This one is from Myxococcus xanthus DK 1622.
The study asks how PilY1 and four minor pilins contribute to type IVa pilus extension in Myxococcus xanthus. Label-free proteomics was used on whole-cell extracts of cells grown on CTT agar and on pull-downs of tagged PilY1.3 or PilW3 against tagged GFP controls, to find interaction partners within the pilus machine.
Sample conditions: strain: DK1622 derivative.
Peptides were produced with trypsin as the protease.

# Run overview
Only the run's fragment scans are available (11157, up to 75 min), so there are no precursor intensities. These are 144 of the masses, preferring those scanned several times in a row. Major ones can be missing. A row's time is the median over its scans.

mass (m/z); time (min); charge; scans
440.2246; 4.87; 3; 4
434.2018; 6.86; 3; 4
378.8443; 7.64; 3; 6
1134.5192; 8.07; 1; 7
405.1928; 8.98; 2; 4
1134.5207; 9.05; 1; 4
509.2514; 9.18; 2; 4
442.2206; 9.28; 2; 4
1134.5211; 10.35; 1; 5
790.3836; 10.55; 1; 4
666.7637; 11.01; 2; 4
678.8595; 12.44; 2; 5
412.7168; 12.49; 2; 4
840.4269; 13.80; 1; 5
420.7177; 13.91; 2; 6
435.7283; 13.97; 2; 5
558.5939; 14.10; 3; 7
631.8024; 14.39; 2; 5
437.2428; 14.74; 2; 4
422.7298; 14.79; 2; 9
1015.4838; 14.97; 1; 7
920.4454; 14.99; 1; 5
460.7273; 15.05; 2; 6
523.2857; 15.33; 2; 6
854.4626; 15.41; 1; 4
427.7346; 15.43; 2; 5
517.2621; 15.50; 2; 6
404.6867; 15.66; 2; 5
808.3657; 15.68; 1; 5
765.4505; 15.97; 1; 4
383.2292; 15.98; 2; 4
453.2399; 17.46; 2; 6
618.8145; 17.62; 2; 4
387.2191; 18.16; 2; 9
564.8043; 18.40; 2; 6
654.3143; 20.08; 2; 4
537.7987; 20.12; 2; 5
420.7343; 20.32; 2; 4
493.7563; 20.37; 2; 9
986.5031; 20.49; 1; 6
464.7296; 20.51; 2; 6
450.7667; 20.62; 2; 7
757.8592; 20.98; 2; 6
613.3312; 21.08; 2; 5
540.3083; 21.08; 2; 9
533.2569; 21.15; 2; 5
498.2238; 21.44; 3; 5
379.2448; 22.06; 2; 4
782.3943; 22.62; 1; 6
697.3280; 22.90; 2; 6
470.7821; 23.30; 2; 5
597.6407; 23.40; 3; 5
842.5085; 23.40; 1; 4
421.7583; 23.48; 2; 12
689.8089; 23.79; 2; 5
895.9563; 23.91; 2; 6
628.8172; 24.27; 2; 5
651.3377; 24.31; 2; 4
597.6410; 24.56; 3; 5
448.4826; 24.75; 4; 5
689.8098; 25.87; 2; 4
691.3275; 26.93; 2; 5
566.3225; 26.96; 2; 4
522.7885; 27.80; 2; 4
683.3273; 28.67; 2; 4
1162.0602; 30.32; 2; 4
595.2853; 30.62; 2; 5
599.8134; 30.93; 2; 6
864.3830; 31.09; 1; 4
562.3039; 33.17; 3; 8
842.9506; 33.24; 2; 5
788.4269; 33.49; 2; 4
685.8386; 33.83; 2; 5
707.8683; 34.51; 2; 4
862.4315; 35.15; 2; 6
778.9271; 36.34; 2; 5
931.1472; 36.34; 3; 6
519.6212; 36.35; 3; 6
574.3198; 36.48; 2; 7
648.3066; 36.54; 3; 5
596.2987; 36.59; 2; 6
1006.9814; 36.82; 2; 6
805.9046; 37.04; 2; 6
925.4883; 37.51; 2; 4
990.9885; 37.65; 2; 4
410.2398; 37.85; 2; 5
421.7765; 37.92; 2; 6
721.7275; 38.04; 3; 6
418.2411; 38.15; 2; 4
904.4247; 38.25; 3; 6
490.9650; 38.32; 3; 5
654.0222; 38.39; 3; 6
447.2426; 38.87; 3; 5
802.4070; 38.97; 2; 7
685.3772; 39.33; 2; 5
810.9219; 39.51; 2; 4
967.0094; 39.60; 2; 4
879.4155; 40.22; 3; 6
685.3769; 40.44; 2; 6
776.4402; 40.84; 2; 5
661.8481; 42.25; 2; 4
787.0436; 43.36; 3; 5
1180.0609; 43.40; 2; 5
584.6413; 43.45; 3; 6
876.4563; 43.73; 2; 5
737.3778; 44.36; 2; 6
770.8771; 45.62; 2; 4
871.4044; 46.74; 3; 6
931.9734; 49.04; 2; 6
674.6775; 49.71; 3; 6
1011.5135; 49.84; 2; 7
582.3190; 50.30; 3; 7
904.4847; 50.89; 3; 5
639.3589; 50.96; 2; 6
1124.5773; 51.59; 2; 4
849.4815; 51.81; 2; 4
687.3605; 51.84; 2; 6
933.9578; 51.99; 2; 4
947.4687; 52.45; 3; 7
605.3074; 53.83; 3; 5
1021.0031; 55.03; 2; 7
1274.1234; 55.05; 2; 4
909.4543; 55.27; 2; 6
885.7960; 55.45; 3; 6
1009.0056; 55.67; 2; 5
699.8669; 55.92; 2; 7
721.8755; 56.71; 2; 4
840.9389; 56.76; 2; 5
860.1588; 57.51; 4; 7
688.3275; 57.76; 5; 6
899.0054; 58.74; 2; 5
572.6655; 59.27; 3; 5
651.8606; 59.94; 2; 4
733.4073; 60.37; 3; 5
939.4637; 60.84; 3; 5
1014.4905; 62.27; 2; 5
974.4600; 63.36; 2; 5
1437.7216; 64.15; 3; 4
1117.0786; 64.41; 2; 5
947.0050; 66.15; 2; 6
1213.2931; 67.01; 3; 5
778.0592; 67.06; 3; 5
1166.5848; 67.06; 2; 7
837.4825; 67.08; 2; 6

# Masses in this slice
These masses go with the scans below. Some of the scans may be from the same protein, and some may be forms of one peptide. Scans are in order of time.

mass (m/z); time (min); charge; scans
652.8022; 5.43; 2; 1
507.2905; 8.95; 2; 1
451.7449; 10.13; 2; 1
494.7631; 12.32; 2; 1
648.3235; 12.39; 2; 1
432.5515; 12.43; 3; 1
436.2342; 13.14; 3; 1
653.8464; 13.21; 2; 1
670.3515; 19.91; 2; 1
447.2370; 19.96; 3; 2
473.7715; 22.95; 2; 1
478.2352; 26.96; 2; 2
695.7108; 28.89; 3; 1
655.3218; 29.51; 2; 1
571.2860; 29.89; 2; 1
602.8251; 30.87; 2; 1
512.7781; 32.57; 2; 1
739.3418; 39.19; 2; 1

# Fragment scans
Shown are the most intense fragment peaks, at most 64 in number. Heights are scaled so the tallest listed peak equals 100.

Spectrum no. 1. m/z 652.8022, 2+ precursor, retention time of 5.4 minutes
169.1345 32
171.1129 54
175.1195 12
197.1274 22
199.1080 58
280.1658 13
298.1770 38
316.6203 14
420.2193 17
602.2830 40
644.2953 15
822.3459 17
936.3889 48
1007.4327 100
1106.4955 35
Explained peaks: PV-CO internal at 169.1345, a2 at 171.1129, y1 at 175.1195, PV internal at 197.1274, b2 at 199.1080, b3-H2O at 280.1658, b3 at 298.1770, y4 at 420.2193, y11^2+ at 602.2830, precursor-NH3^2+ at 644.2953, y7 at 822.3459, y8 at 936.3889, y9 at 1007.4327, y10 at 1106.4955
Assignment: TPVANNC(cam)QGSTR
Estimated probability: 99%
Protein: Peptidase, M19 family (MXAN_3638, Q1D698)

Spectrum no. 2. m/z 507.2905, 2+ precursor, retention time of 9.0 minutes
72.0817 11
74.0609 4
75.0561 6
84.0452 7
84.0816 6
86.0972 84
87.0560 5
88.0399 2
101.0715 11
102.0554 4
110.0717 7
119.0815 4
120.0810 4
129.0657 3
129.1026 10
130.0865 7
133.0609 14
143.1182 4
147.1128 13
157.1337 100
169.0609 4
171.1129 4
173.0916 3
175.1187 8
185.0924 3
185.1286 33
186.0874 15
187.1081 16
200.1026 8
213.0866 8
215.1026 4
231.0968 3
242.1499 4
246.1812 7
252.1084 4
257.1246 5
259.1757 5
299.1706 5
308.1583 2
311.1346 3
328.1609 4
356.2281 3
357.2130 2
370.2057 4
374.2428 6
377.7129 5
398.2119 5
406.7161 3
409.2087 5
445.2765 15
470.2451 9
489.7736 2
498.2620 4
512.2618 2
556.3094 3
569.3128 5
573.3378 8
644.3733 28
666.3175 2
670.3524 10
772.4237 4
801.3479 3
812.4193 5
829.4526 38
Explained peaks: imm V at 72.0817, imm Q-NH3 at 84.0452, imm K-NH3 at 84.0816, imm L/I at 86.0972, imm Q at 101.0715, y1-H2O at 129.1026, y1-NH3 at 130.0865, LG-CO internal at 143.1182, y1 at 147.1128, a2 at 157.1337, LG internal at 171.1129, b2 at 185.1286, GQ internal at 186.0874, QA internal at 200.1026, b3 at 242.1499, y2 at 246.1812, GQA internal at 257.1246, LGQ internal at 299.1706, QAQ internal at 328.1609, y3-H2O at 356.2281, y3-NH3 at 357.2130, b4 at 370.2057, y3 at 374.2428, y8-NH3^2+ at 406.7161, y4 at 445.2765, y5-NH3 at 556.3094, y5 at 573.3378, y6 at 644.3733, y7 at 772.4237, y8-NH3 at 812.4193, y8 at 829.4526
Assignment: ALGQAQAQVK
Estimated probability: 99%
Protein: Organic solvent ABC transporter (MXAN_3745, Q1D5Z6)

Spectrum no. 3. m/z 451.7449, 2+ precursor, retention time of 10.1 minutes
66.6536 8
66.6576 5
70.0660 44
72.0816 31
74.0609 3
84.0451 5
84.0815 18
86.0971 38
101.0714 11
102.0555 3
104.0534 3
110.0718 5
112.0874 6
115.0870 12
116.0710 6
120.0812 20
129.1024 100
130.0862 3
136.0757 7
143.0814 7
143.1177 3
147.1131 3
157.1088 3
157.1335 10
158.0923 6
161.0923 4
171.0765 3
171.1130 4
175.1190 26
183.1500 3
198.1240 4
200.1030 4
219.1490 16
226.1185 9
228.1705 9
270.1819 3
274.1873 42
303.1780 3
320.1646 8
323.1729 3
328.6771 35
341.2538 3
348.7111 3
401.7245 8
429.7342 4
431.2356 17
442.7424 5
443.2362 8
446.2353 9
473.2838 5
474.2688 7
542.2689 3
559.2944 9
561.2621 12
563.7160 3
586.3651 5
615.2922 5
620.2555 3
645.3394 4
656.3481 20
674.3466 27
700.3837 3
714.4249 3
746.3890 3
Explained peaks: imm P at 70.0660, imm T at 74.0609, imm E-H2O at 84.0451, imm L/I at 86.0971, imm E at 102.0555, imm M at 104.0534, imm R-NH3 at 112.0874, y1-H2O at 157.1088, y1-NH3 at 158.0923, y1 at 175.1190, y5^2+ at 323.1729, precursor-H2O^2+ at 442.7424, precursor-NH3^2+ at 443.2362, b5 at 615.2922, y5 at 645.3394, y6 at 746.3890
Assignment: RTPEMLR
Estimated probability: 85%
Alternatives: something else (confidence 15%)
Protein: Signal peptidase I (lepB, Q1D6M0)

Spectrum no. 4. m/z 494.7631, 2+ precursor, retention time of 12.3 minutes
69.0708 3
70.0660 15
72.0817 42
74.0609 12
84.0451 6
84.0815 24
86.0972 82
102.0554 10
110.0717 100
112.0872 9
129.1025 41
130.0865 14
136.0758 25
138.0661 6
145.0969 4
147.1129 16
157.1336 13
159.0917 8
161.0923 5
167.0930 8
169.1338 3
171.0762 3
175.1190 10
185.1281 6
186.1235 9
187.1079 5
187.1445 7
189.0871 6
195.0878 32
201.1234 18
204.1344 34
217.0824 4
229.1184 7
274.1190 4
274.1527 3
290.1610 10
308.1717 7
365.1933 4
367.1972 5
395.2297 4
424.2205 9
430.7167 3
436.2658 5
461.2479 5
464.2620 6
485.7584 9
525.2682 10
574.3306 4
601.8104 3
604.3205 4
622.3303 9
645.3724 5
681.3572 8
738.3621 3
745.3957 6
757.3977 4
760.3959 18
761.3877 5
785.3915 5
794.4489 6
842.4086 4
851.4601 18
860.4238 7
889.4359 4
Explained peaks: imm V at 72.0817, imm T at 74.0609, imm K-NH3 at 84.0815, imm L/I at 86.0972, imm H at 110.0717, y1-H2O at 129.1025, y1-NH3 at 130.0865, imm Y at 136.0758, y1 at 147.1129, a2 at 167.0930, y2-H2O at 186.1235, y2-NH3 at 187.1079, b2 at 195.0878, VT internal at 201.1234, y2 at 204.1344, b6-H2O^2+ at 274.1527, b3-H2O at 290.1610, b3 at 308.1717, b4 at 365.1933, y3 at 367.1972, y4 at 424.2205, a5 at 436.2658, b5 at 464.2620, precursor-H2O^2+ at 485.7584, y5 at 525.2682, b7-H2O at 604.3205, b7 at 622.3303, y7 at 681.3572, a8 at 757.3977, b8 at 785.3915, y8 at 794.4489, b9 at 842.4086, y9 at 851.4601
Assignment: HGLGVTGYGK
Estimated probability: 99%
Protein: Signal peptidase I (lepB, Q1D6M0)
Likely interfering peptide: VEDALNATR, 2+, precursor 494.76. Ions: y1 at 175.1190, b2 at 229.1184, y4 at 461.2479, y5 at 574.3306, y6 at 645.3724, y7 at 760.3959, y8 at 889.4359

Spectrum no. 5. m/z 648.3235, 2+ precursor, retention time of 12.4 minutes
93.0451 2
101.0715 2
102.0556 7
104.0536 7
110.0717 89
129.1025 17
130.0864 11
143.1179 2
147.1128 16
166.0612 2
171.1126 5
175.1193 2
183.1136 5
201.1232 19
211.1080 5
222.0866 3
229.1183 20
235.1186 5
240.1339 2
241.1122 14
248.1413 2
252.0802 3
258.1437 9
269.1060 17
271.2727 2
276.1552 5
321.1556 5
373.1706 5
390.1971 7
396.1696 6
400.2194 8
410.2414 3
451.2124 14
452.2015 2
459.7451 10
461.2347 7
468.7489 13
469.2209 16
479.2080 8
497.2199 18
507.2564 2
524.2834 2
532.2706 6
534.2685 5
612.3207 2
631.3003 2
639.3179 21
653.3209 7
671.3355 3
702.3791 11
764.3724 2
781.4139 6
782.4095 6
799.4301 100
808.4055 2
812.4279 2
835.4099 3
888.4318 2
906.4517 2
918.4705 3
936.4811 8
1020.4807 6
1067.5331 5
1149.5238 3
Explained peaks: a1 at 102.0556, imm M at 104.0536, imm H at 110.0717, y1-H2O at 129.1025, y1-NH3 at 130.0864, GL-CO internal at 143.1179, y1 at 147.1128, GL internal at 171.1126, a2 at 201.1232, b2-H2O at 211.1080, b2 at 229.1183, HP internal at 235.1186, MH-CO internal at 241.1122, y2-H2O at 258.1437, MH internal at 269.1060, y2 at 276.1552, y3-NH3 at 373.1706, y3 at 390.1971, y8^2+ at 400.2194, PGLAA internal at 410.2414, y9-H2O^2+ at 459.7451, y4 at 461.2347, y9^2+ at 468.7489, a4 at 469.2209, b4-H2O at 479.2080, b4 at 497.2199, PGLAAN internal at 524.2834, y5 at 532.2706, y10^2+ at 534.2685, precursor-H2O^2+ at 639.3179, y7 at 702.3791, b7 at 764.3724, y8-H2O at 781.4139, y8-NH3 at 782.4095, y8 at 799.4301, b8 at 835.4099, b9-H2O at 888.4318, b9 at 906.4517, y9-H2O at 918.4705, y9 at 936.4811, b10 at 1020.4807, y10 at 1067.5331, b11 at 1149.5238
Assignment: EVMHPGLAANEK
Estimated probability: 99%
Protein: Peptidase, M19 family (MXAN_3638, Q1D698)

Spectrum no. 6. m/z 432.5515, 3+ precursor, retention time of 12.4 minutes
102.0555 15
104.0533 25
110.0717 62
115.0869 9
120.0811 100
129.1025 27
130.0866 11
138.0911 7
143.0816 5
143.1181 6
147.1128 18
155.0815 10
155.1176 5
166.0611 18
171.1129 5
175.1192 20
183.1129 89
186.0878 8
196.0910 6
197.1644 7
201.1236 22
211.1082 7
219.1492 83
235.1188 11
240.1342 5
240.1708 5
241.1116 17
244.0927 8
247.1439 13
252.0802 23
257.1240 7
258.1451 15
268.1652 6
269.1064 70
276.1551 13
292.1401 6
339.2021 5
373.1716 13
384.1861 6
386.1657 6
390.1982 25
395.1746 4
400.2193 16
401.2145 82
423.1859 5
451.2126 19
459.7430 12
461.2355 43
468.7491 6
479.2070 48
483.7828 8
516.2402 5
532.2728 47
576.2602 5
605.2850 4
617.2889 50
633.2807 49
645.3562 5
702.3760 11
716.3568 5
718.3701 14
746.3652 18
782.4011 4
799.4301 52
The same neutral mass as scan 5, in a different charge state and at about the same time. Recurring here: that scan's y2, y3, y4, y5, y7, y8, y8^2+ and y9^2+.
Explained peaks: a1 at 102.0555, imm M at 104.0533, imm H at 110.0717, AA-CO internal at 115.0869, y1-H2O at 129.1025, y1-NH3 at 130.0866, AA internal at 143.0816, GL-CO internal at 143.1181, y1 at 147.1128, PG internal at 155.0815, GL internal at 171.1129, AN internal at 186.0878, a2 at 201.1236, b2-H2O at 211.1082, HP internal at 235.1188, MH-CO internal at 241.1116, NE internal at 244.0927, AAN internal at 257.1240, y2-H2O at 258.1451, PGL internal at 268.1652, MH internal at 269.1064, y2 at 276.1551, HPG internal at 292.1401, PGLA internal at 339.2021, y3-NH3 at 373.1716, AANE internal at 386.1657, y3 at 390.1982, y8^2+ at 400.2193, y9-H2O^2+ at 459.7430, y4 at 461.2355, y9^2+ at 468.7491, b4-H2O at 479.2070, y5 at 532.2728, b5-H2O at 576.2602, b6-H2O at 633.2807, y6 at 645.3562, y7 at 702.3760, b7-H2O at 746.3652, y8-NH3 at 782.4011, y8 at 799.4301
Assignment: EVMHPGLAANEK
Estimated probability: 99%
Protein: Peptidase, M19 family (MXAN_3638, Q1D698)

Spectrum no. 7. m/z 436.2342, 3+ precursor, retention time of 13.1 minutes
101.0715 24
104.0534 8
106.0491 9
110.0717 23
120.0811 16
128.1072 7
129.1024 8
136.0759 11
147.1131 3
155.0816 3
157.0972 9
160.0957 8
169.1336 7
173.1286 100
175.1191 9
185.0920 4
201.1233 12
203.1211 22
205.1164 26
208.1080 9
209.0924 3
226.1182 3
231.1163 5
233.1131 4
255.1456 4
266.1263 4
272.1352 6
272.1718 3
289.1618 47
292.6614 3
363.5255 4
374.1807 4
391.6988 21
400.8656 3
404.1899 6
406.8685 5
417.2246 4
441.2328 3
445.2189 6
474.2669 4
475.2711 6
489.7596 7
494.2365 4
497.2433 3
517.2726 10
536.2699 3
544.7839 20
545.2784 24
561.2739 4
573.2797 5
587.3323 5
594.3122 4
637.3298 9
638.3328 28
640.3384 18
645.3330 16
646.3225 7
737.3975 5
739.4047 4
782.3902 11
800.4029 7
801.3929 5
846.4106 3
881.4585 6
Explained peaks: imm Q at 101.0715, imm H at 110.0717, a2 at 173.1286, y1 at 175.1191, b2 at 201.1233, QP internal at 226.1182, HQ internal at 266.1263, y2-NH3 at 272.1352, y2 at 289.1618, y6^2+ at 391.6988, y3 at 404.1899, y7^2+ at 441.2328, y8^2+ at 489.7596, HQLD internal at 494.2365, y4 at 517.2726, y9-H2O^2+ at 544.7839, y9-NH3^2+ at 545.2784, y5 at 645.3330, y6 at 782.3902, y7 at 881.4585
Assignment: SIQPVHQLDNR
Estimated probability: 99%
Protein: Peptidase, M19 family (MXAN_3638, Q1D698)

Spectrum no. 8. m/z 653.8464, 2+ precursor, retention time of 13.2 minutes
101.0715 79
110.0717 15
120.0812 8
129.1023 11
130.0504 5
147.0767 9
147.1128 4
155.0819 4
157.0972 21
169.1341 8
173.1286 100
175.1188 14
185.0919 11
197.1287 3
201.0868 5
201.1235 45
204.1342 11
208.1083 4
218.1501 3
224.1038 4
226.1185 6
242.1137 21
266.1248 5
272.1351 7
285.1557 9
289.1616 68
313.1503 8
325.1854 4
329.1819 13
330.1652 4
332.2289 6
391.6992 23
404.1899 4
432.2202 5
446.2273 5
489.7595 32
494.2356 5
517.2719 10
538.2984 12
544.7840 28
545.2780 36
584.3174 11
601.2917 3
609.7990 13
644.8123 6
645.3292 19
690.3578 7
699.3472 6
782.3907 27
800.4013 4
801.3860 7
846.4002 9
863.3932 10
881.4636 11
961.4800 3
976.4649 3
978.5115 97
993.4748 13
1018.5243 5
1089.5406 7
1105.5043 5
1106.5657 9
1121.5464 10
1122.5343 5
Same neutral mass as scan 7, at another charge and at about the same time. The peaks in common include scan 7's y2, y3, y4, y5, y6, y6^2+, y7 and y8^2+.
Explained peaks: imm Q at 101.0715, imm H at 110.0717, PV-CO internal at 169.1341, a2 at 173.1286, y1 at 175.1188, PV internal at 197.1287, b2 at 201.1235, QP internal at 226.1185, HQ internal at 266.1248, y2-NH3 at 272.1351, y2 at 289.1616, QPV internal at 325.1854, b3 at 329.1819, y6^2+ at 391.6992, y3 at 404.1899, y8^2+ at 489.7595, HQLD internal at 494.2356, y4 at 517.2719, y9-H2O^2+ at 544.7840, y9-NH3^2+ at 545.2780, y5 at 645.3292, PVHQLD internal at 690.3578, y6 at 782.3907, y7 at 881.4636, y8-NH3 at 961.4800, y8 at 978.5115, b9 at 1018.5243, y9-NH3 at 1089.5406, y9 at 1106.5657
Assignment: SIQPVHQLDNR
Estimated probability: 99%
Protein: Peptidase, M19 family (MXAN_3638, Q1D698)

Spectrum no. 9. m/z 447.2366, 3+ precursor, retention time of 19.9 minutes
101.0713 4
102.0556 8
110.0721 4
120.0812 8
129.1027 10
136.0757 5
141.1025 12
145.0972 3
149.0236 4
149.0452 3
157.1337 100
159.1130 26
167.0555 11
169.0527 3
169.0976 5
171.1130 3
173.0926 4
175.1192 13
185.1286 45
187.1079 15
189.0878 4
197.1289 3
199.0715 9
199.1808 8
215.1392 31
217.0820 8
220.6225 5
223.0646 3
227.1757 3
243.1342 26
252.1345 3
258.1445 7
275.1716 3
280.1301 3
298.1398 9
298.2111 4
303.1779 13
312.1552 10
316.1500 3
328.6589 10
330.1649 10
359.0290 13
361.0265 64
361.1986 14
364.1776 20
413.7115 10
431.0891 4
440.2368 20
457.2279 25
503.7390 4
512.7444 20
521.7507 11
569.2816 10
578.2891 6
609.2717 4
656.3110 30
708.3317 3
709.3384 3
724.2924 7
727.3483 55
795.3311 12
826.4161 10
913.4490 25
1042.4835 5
Explained peaks: imm E at 102.0556, imm H at 110.0721, a2 at 157.1337, SV-CO internal at 159.1130, SV-H2O internal at 169.0976, VA internal at 171.1130, y1 at 175.1192, b2 at 185.1286, SV internal at 187.1079, ES-CO internal at 189.0878, ES-H2O internal at 199.0715, LL-CO internal at 199.1808, LE-CO internal at 215.1392, ES internal at 217.0820, y4^2+ at 220.6225, LL internal at 227.1757, LE internal at 243.1342, SVA internal at 258.1445, ESV-H2O internal at 298.1398, b3 at 298.2111, y3 at 303.1779, LES-H2O internal at 312.1552, ESV internal at 316.1500, y6^2+ at 328.6589, LES internal at 330.1649, y7^2+ at 364.1776, y8^2+ at 413.7115, y4 at 440.2368, y9^2+ at 457.2279, y10-H2O^2+ at 512.7444, y10^2+ at 521.7507, y5 at 569.2816, y11^2+ at 578.2891, y6 at 656.3110, y7-H2O at 709.3384, y7 at 727.3483, y8 at 826.4161, y9 at 913.4490, y10 at 1042.4835
Assignment: ALLESVASEHGAR
Estimated probability: 99%
Protein: ATP synthase gamma chain (atpG, Q1CX34)

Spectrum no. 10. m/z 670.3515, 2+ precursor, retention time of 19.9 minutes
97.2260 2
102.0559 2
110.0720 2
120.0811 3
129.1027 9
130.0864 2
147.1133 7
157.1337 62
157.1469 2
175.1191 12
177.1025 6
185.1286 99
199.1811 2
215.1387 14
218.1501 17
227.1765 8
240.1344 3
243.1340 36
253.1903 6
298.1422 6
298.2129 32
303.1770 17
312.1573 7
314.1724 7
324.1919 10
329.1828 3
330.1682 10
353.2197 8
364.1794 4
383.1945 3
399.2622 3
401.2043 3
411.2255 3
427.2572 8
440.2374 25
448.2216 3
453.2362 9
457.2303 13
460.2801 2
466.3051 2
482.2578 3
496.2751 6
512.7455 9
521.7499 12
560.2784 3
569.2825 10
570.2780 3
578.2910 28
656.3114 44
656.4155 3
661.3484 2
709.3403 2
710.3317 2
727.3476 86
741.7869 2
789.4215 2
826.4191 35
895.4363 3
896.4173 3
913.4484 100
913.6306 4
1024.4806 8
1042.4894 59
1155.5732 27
Same neutral mass as scan 9, at another charge and at about the same time. The peaks in common include scan 9's y7, y7^2+, y8, y9, y9^2+, y10, y10^2+ and y11^2+.
Explained peaks: imm E at 102.0559, imm H at 110.0720, a2 at 157.1337, y1 at 175.1191, b2 at 185.1286, LL-CO internal at 199.1811, LE-CO internal at 215.1387, LL internal at 227.1765, LE internal at 243.1340, b3 at 298.2129, y3 at 303.1770, LES-H2O internal at 312.1573, LES internal at 330.1682, y7^2+ at 364.1794, a4 at 399.2622, b4 at 427.2572, y4 at 440.2374, y9-H2O^2+ at 448.2216, y9^2+ at 457.2303, b5-H2O at 496.2751, y10-H2O^2+ at 512.7455, y10^2+ at 521.7499, y5 at 569.2825, y11^2+ at 578.2910, y6 at 656.3114, precursor-H2O^2+ at 661.3484, y7-H2O at 709.3403, y7 at 727.3476, y8 at 826.4191, y9-H2O at 895.4363, y9-NH3 at 896.4173, y9 at 913.4484, y10-H2O at 1024.4806, y10 at 1042.4894, y11 at 1155.5732
Assignment: ALLESVASEHGAR
Estimated probability: 99%
Protein: ATP synthase gamma chain (atpG, Q1CX34)

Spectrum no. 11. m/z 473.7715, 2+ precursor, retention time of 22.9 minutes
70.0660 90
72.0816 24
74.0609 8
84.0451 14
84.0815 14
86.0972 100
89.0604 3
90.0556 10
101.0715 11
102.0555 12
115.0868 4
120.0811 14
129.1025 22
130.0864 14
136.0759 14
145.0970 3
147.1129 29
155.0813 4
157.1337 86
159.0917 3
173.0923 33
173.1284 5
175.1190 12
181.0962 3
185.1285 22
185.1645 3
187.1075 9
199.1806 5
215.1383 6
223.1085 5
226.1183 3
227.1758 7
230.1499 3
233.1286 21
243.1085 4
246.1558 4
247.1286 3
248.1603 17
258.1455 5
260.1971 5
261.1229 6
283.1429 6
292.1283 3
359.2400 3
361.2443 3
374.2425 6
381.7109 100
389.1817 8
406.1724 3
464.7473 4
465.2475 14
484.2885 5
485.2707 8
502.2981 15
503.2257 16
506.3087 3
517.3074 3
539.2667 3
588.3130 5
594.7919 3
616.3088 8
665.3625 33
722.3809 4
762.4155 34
Explained peaks: imm P at 70.0660, imm Q-NH3 at 84.0451, imm K-NH3 at 84.0815, imm L/I at 86.0972, imm Q at 101.0715, y1-H2O at 129.1025, y1-NH3 at 130.0864, imm Y at 136.0759, y1 at 147.1129, a2 at 157.1337, b2 at 185.1285, PY-CO internal at 233.1286, QN internal at 243.1085, y2 at 260.1971, PY internal at 261.1229, YQ internal at 292.1283, y3 at 374.2425, y6^2+ at 381.7109, PYQ internal at 389.1817, YQN internal at 406.1724, y4-H2O at 484.2885, y4-NH3 at 485.2707, y4 at 502.2981, PYQN internal at 503.2257, PYQNI internal at 616.3088, y5 at 665.3625, y6 at 762.4155
Assignment: ALPYQNIK
Estimated probability: 99%
Protein: Peptidase, M19 family (MXAN_3638, Q1D698)

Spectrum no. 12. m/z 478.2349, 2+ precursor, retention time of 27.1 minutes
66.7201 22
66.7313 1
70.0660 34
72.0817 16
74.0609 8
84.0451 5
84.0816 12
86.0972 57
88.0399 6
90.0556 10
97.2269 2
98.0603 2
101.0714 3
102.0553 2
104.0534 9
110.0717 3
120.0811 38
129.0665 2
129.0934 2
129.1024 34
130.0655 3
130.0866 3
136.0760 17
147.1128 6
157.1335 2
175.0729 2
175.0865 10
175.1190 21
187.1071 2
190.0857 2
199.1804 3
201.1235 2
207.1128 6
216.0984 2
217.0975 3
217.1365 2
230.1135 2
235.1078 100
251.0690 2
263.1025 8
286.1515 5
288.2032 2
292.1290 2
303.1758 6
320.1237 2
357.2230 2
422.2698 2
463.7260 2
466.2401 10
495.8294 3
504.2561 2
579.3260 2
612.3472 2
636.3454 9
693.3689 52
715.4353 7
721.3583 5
Explained peaks: imm Q-NH3 at 84.0451, imm L/I at 86.0972, a1 at 88.0399, imm Q at 101.0714, imm F at 120.0811, imm Y at 136.0760, y1 at 175.1190, a2 at 235.1078, b2 at 263.1025, y2-NH3 at 286.1515, a3 at 292.1290, y2 at 303.1758, b3 at 320.1237, y3 at 466.2401, y4 at 579.3260, y5 at 636.3454, y6 at 693.3689
Assignment: DFGGLYQR
Estimated probability: 99%
Protein: ATP synthase gamma chain (atpG, Q1CX34)

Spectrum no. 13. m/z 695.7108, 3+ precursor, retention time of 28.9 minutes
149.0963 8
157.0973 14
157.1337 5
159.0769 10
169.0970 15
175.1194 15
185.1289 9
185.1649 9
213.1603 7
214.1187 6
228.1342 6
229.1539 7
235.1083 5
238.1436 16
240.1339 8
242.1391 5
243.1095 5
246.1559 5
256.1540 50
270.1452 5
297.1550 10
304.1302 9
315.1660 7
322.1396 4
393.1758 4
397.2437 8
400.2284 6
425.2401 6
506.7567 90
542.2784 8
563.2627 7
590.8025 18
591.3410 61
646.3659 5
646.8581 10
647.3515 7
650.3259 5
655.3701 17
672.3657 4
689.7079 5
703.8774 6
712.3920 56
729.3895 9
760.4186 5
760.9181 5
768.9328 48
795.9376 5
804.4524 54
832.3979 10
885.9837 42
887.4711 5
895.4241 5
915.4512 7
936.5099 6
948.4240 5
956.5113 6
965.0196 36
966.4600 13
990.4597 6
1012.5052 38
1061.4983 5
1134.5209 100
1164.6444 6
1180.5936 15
Explained peaks: b2 at 157.0973, AL-CO internal at 157.1337, GT internal at 159.0769, y1 at 175.1194, AL internal at 185.1289, b3 at 214.1187, LN internal at 228.1342, YA internal at 235.1083, NQ internal at 243.1095, b4-H2O at 297.1550, GTY-H2O internal at 304.1302, b4 at 315.1660, GTY internal at 322.1396, GTYA internal at 393.1758, y3 at 400.2284, y11^2+ at 591.3410, y12-H2O^2+ at 646.3659, y12-NH3^2+ at 646.8581, y12^2+ at 655.3701, precursor-H2O^3+ at 689.7079, y13-NH3^2+ at 703.8774, y13^2+ at 712.3920, y14-NH3^2+ at 760.4186, y14-NH3^2+ isotope at 760.9181, y14^2+ at 768.9328, y15-NH3^2+ at 795.9376, y15^2+ at 804.4524, y16^2+ at 885.9837, y17^2+ at 936.5099, y18-NH3^2+ at 956.5113, y18^2+ at 965.0196, y11-NH3 at 1164.6444
Assignment: GVGTYALNQPTTGVGIRPQR
Estimated probability: 99%
Protein: FTP domain-containing protein (MXAN_3676, Q1D660)

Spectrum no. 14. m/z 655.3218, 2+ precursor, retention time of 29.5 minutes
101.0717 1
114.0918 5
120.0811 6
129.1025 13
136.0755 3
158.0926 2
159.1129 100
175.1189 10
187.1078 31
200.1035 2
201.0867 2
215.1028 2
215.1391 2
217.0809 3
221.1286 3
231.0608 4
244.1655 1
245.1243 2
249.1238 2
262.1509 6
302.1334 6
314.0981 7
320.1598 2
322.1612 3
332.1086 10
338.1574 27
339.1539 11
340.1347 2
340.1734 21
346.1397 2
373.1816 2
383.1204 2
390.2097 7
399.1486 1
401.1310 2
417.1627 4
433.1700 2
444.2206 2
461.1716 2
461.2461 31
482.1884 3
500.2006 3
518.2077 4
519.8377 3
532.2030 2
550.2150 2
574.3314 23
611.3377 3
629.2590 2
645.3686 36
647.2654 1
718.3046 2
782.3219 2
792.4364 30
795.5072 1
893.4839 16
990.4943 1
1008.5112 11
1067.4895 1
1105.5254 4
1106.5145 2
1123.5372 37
Explained peaks: imm Q at 101.0717, imm F at 120.0811, y1-NH3 at 158.0926, a2 at 159.1129, y1 at 175.1189, b2 at 187.1078, AQ internal at 200.1035, VD internal at 215.1028, DT internal at 217.0809, TF-CO internal at 221.1286, DD internal at 231.0608, y2-NH3 at 245.1243, TF internal at 249.1238, y2 at 262.1509, b3 at 302.1334, DDT-H2O internal at 314.0981, TFA internal at 320.1598, DDT internal at 332.1086, y3-NH3 at 373.1816, y3 at 390.2097, b4-H2O at 399.1486, b4 at 417.1627, y4-NH3 at 444.2206, y4 at 461.2461, b5-H2O at 500.2006, b5 at 518.2077, y5 at 574.3314, y6 at 645.3686, b6-H2O at 647.2654, b7-H2O at 718.3046, y7 at 792.4364, y8 at 893.4839, y9-H2O at 990.4943, y9 at 1008.5112, y10-H2O at 1105.5254, y10-NH3 at 1106.5145, y10 at 1123.5372
Assignment: SVDDTFAIAQSR
Estimated probability: 99%
Protein: Peptidase, M19 family (MXAN_3638, Q1D698)

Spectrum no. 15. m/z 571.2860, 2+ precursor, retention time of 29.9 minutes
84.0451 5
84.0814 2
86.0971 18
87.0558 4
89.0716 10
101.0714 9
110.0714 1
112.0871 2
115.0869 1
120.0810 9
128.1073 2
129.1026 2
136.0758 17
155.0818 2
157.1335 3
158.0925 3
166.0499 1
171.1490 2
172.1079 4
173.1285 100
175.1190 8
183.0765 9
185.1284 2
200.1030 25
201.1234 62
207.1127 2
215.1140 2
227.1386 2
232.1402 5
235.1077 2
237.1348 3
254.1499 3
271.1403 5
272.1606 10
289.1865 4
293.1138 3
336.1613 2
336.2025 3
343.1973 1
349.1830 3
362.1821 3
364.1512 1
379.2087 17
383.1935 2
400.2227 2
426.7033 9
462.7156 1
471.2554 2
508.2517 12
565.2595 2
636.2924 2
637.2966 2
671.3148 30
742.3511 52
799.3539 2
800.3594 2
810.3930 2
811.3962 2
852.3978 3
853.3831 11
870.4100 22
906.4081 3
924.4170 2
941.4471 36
Explained peaks: imm E-H2O at 84.0451, imm L/I at 86.0971, imm Q at 101.0714, imm R-NH3 at 112.0871, imm F at 120.0810, imm Y at 136.0758, LA-CO internal at 157.1335, y1-NH3 at 158.0925, AQ-CO internal at 172.1079, a2 at 173.1285, y1 at 175.1190, LA internal at 185.1284, AQ internal at 200.1030, b2 at 201.1234, AY-CO internal at 207.1127, y2-NH3 at 215.1140, y2 at 232.1402, AY internal at 235.1077, b3-H2O at 254.1499, AQA internal at 271.1403, b3 at 272.1606, YE internal at 293.1138, y5^2+ at 336.1613, y3-NH3 at 362.1821, AYE internal at 364.1512, y3 at 379.2087, b4-NH3 at 383.1935, b4 at 400.2227, y7-H2O^2+ at 426.7033, y8-NH3^2+ at 462.7156, b5 at 471.2554, y4 at 508.2517, y5 at 671.3148, y6 at 742.3511, y7-H2O at 852.3978, y7-NH3 at 853.3831, y7 at 870.4100, y8-NH3 at 924.4170, y8 at 941.4471
Assignment: SLAQAYEFGR
Estimated probability: 99%
Protein: Peptidase, M19 family (MXAN_3638, Q1D698)

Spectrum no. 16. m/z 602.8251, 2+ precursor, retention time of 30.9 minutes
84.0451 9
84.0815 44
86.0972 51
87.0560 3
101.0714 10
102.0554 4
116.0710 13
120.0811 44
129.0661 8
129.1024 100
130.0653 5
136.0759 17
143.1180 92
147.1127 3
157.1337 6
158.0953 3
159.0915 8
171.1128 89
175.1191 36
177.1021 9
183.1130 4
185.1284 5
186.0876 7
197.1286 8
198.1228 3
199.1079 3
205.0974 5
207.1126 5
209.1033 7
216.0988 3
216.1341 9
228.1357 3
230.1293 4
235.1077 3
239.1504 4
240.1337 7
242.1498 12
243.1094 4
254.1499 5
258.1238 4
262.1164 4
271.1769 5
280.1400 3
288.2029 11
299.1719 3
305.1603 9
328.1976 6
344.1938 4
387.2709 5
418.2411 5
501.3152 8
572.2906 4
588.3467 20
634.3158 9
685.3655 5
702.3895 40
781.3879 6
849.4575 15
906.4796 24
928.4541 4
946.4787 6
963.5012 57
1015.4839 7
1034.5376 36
Explained peaks: imm L/I at 86.0972, imm N at 87.0560, AG-CO internal at 101.0714, imm F at 120.0811, AG internal at 129.0661, a2 at 143.1180, LA-CO internal at 157.1337, b2 at 171.1128, y1 at 175.1191, GF-CO internal at 177.1021, LA internal at 185.1284, AGG internal at 186.0876, GF internal at 205.0974, b3 at 242.1498, FN internal at 262.1164, y2-NH3 at 271.1769, y2 at 288.2029, b4 at 299.1719, y3 at 387.2709, y4 at 501.3152, y5 at 588.3467, y6-NH3 at 685.3655, y6 at 702.3895, y7 at 849.4575, y8 at 906.4796, y9-NH3 at 946.4787, y9 at 963.5012, y10 at 1034.5376
Assignment: GLAGGFNSNVIR
Estimated probability: 99%
Protein: ATP synthase gamma chain (atpG, Q1CX34)

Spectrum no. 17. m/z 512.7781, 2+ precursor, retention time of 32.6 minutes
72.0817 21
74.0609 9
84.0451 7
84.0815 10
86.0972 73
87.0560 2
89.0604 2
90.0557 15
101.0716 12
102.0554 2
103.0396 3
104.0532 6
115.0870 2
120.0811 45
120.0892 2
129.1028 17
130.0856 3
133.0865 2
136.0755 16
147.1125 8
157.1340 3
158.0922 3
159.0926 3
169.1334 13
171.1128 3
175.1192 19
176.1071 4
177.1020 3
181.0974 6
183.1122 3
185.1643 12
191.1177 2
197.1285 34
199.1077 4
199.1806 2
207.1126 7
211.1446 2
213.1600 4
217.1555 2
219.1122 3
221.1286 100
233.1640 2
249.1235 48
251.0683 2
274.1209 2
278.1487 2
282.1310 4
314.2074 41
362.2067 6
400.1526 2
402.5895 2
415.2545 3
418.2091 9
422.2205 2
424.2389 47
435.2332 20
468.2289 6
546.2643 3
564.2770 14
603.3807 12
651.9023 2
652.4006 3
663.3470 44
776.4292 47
Explained peaks: imm V at 72.0817, a1 at 74.0609, imm E-H2O at 84.0451, imm L/I at 86.0972, imm E at 102.0554, imm F at 120.0811, imm Y at 136.0755, y1-NH3 at 158.0922, y1 at 175.1192, IV-CO internal at 185.1643, IV internal at 213.1600, a2 at 221.1286, b2 at 249.1235, b3 at 362.2067, y3-NH3 at 418.2091, y3 at 435.2332, y4-H2O at 546.2643, y4 at 564.2770, y5 at 663.3470, y6 at 776.4292
Assignment: TFIVEPYR
Estimated probability: 99%
Protein: Signal peptidase I (lepB, Q1D6M0)

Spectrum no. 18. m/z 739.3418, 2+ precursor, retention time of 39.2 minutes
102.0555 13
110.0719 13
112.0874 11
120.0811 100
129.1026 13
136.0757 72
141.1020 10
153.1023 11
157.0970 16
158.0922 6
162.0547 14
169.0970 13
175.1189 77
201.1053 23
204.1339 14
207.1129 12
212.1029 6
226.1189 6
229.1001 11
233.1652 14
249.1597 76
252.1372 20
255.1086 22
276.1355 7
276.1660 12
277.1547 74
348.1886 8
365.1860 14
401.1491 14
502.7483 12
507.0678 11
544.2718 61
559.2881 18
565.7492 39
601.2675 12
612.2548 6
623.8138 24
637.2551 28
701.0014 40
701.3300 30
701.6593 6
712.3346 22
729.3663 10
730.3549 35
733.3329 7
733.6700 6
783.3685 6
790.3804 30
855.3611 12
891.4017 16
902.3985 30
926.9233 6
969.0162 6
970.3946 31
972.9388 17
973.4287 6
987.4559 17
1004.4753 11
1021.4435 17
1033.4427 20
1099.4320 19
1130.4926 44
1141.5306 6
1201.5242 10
Explained peaks: imm E at 102.0555, y1-H2O at 129.1026, imm Y at 136.0757, y2 at 204.1339, a2 at 249.1597, b2 at 277.1547, b3 at 348.1886, PMGD internal at 401.1491, y5 at 544.2718, y10^2+ at 565.7492, y11^2+ at 601.2675, y6-H2O at 712.3346, y6 at 730.3549, y8 at 902.3985, y9 at 1033.4427, y10 at 1130.4926, y11 at 1201.5242
Assignment: LYAPMGDWPNEGK
Estimated probability: 99%
Protein: Oxidoreductase aldo/keto reductase family (MXAN_0678, Q1DEH7)

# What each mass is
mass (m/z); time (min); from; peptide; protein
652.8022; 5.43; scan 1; TPVANNC(cam)QGSTR; Peptidase, M19 family (Q1D698)
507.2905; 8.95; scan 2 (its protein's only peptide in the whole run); ALGQAQAQVK; Organic solvent ABC transporter (Q1D5Z6) (rests on one peptide)
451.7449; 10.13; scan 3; RTPEMLR; lepB
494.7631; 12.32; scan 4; HGLGVTGYGK; lepB
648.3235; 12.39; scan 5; EVMHPGLAANEK; Peptidase, M19 family (Q1D698)
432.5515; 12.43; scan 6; EVMHPGLAANEK; Peptidase, M19 family (Q1D698)
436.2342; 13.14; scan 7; SIQPVHQLDNR; Peptidase, M19 family (Q1D698)
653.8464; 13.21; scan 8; SIQPVHQLDNR; Peptidase, M19 family (Q1D698)
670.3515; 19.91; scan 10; ALLESVASEHGAR; atpG
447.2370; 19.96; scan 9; ALLESVASEHGAR; atpG
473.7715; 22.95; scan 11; ALPYQNIK; Peptidase, M19 family (Q1D698)
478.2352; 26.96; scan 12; DFGGLYQR; atpG
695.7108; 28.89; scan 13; GVGTYALNQPTTGVGIRPQR; FTP domain-containing protein (Q1D660)
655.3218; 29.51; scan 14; SVDDTFAIAQSR; Peptidase, M19 family (Q1D698)
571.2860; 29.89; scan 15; SLAQAYEFGR; Peptidase, M19 family (Q1D698)
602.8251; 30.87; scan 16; GLAGGFNSNVIR; atpG
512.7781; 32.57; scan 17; TFIVEPYR; lepB
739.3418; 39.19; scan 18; LYAPMGDWPNEGK; Oxidoreductase aldo/keto reductase family (Q1DEH7)

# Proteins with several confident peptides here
- Scans 1, 5, 6, 7, 8, 11, 14 and 15: 6 peptides of Peptidase, M19 family (MXAN_3638, Q1D698). These scans cover residues 197-204, 279-289, 365-376, 390-401 and 433-454 of its 640 residues.
- Scans 3, 4 and 17: 3 peptides of Signal peptidase I (lepB, Q1D6M0). These scans cover residues 22-28, 197-204 and 364-373 of its 418 residues.
- Scans 9, 10, 12 and 16: 3 peptides of ATP synthase gamma chain (atpG, Q1CX34). These scans cover residues 88-99, 137-144 and 237-249 of its 294 residues.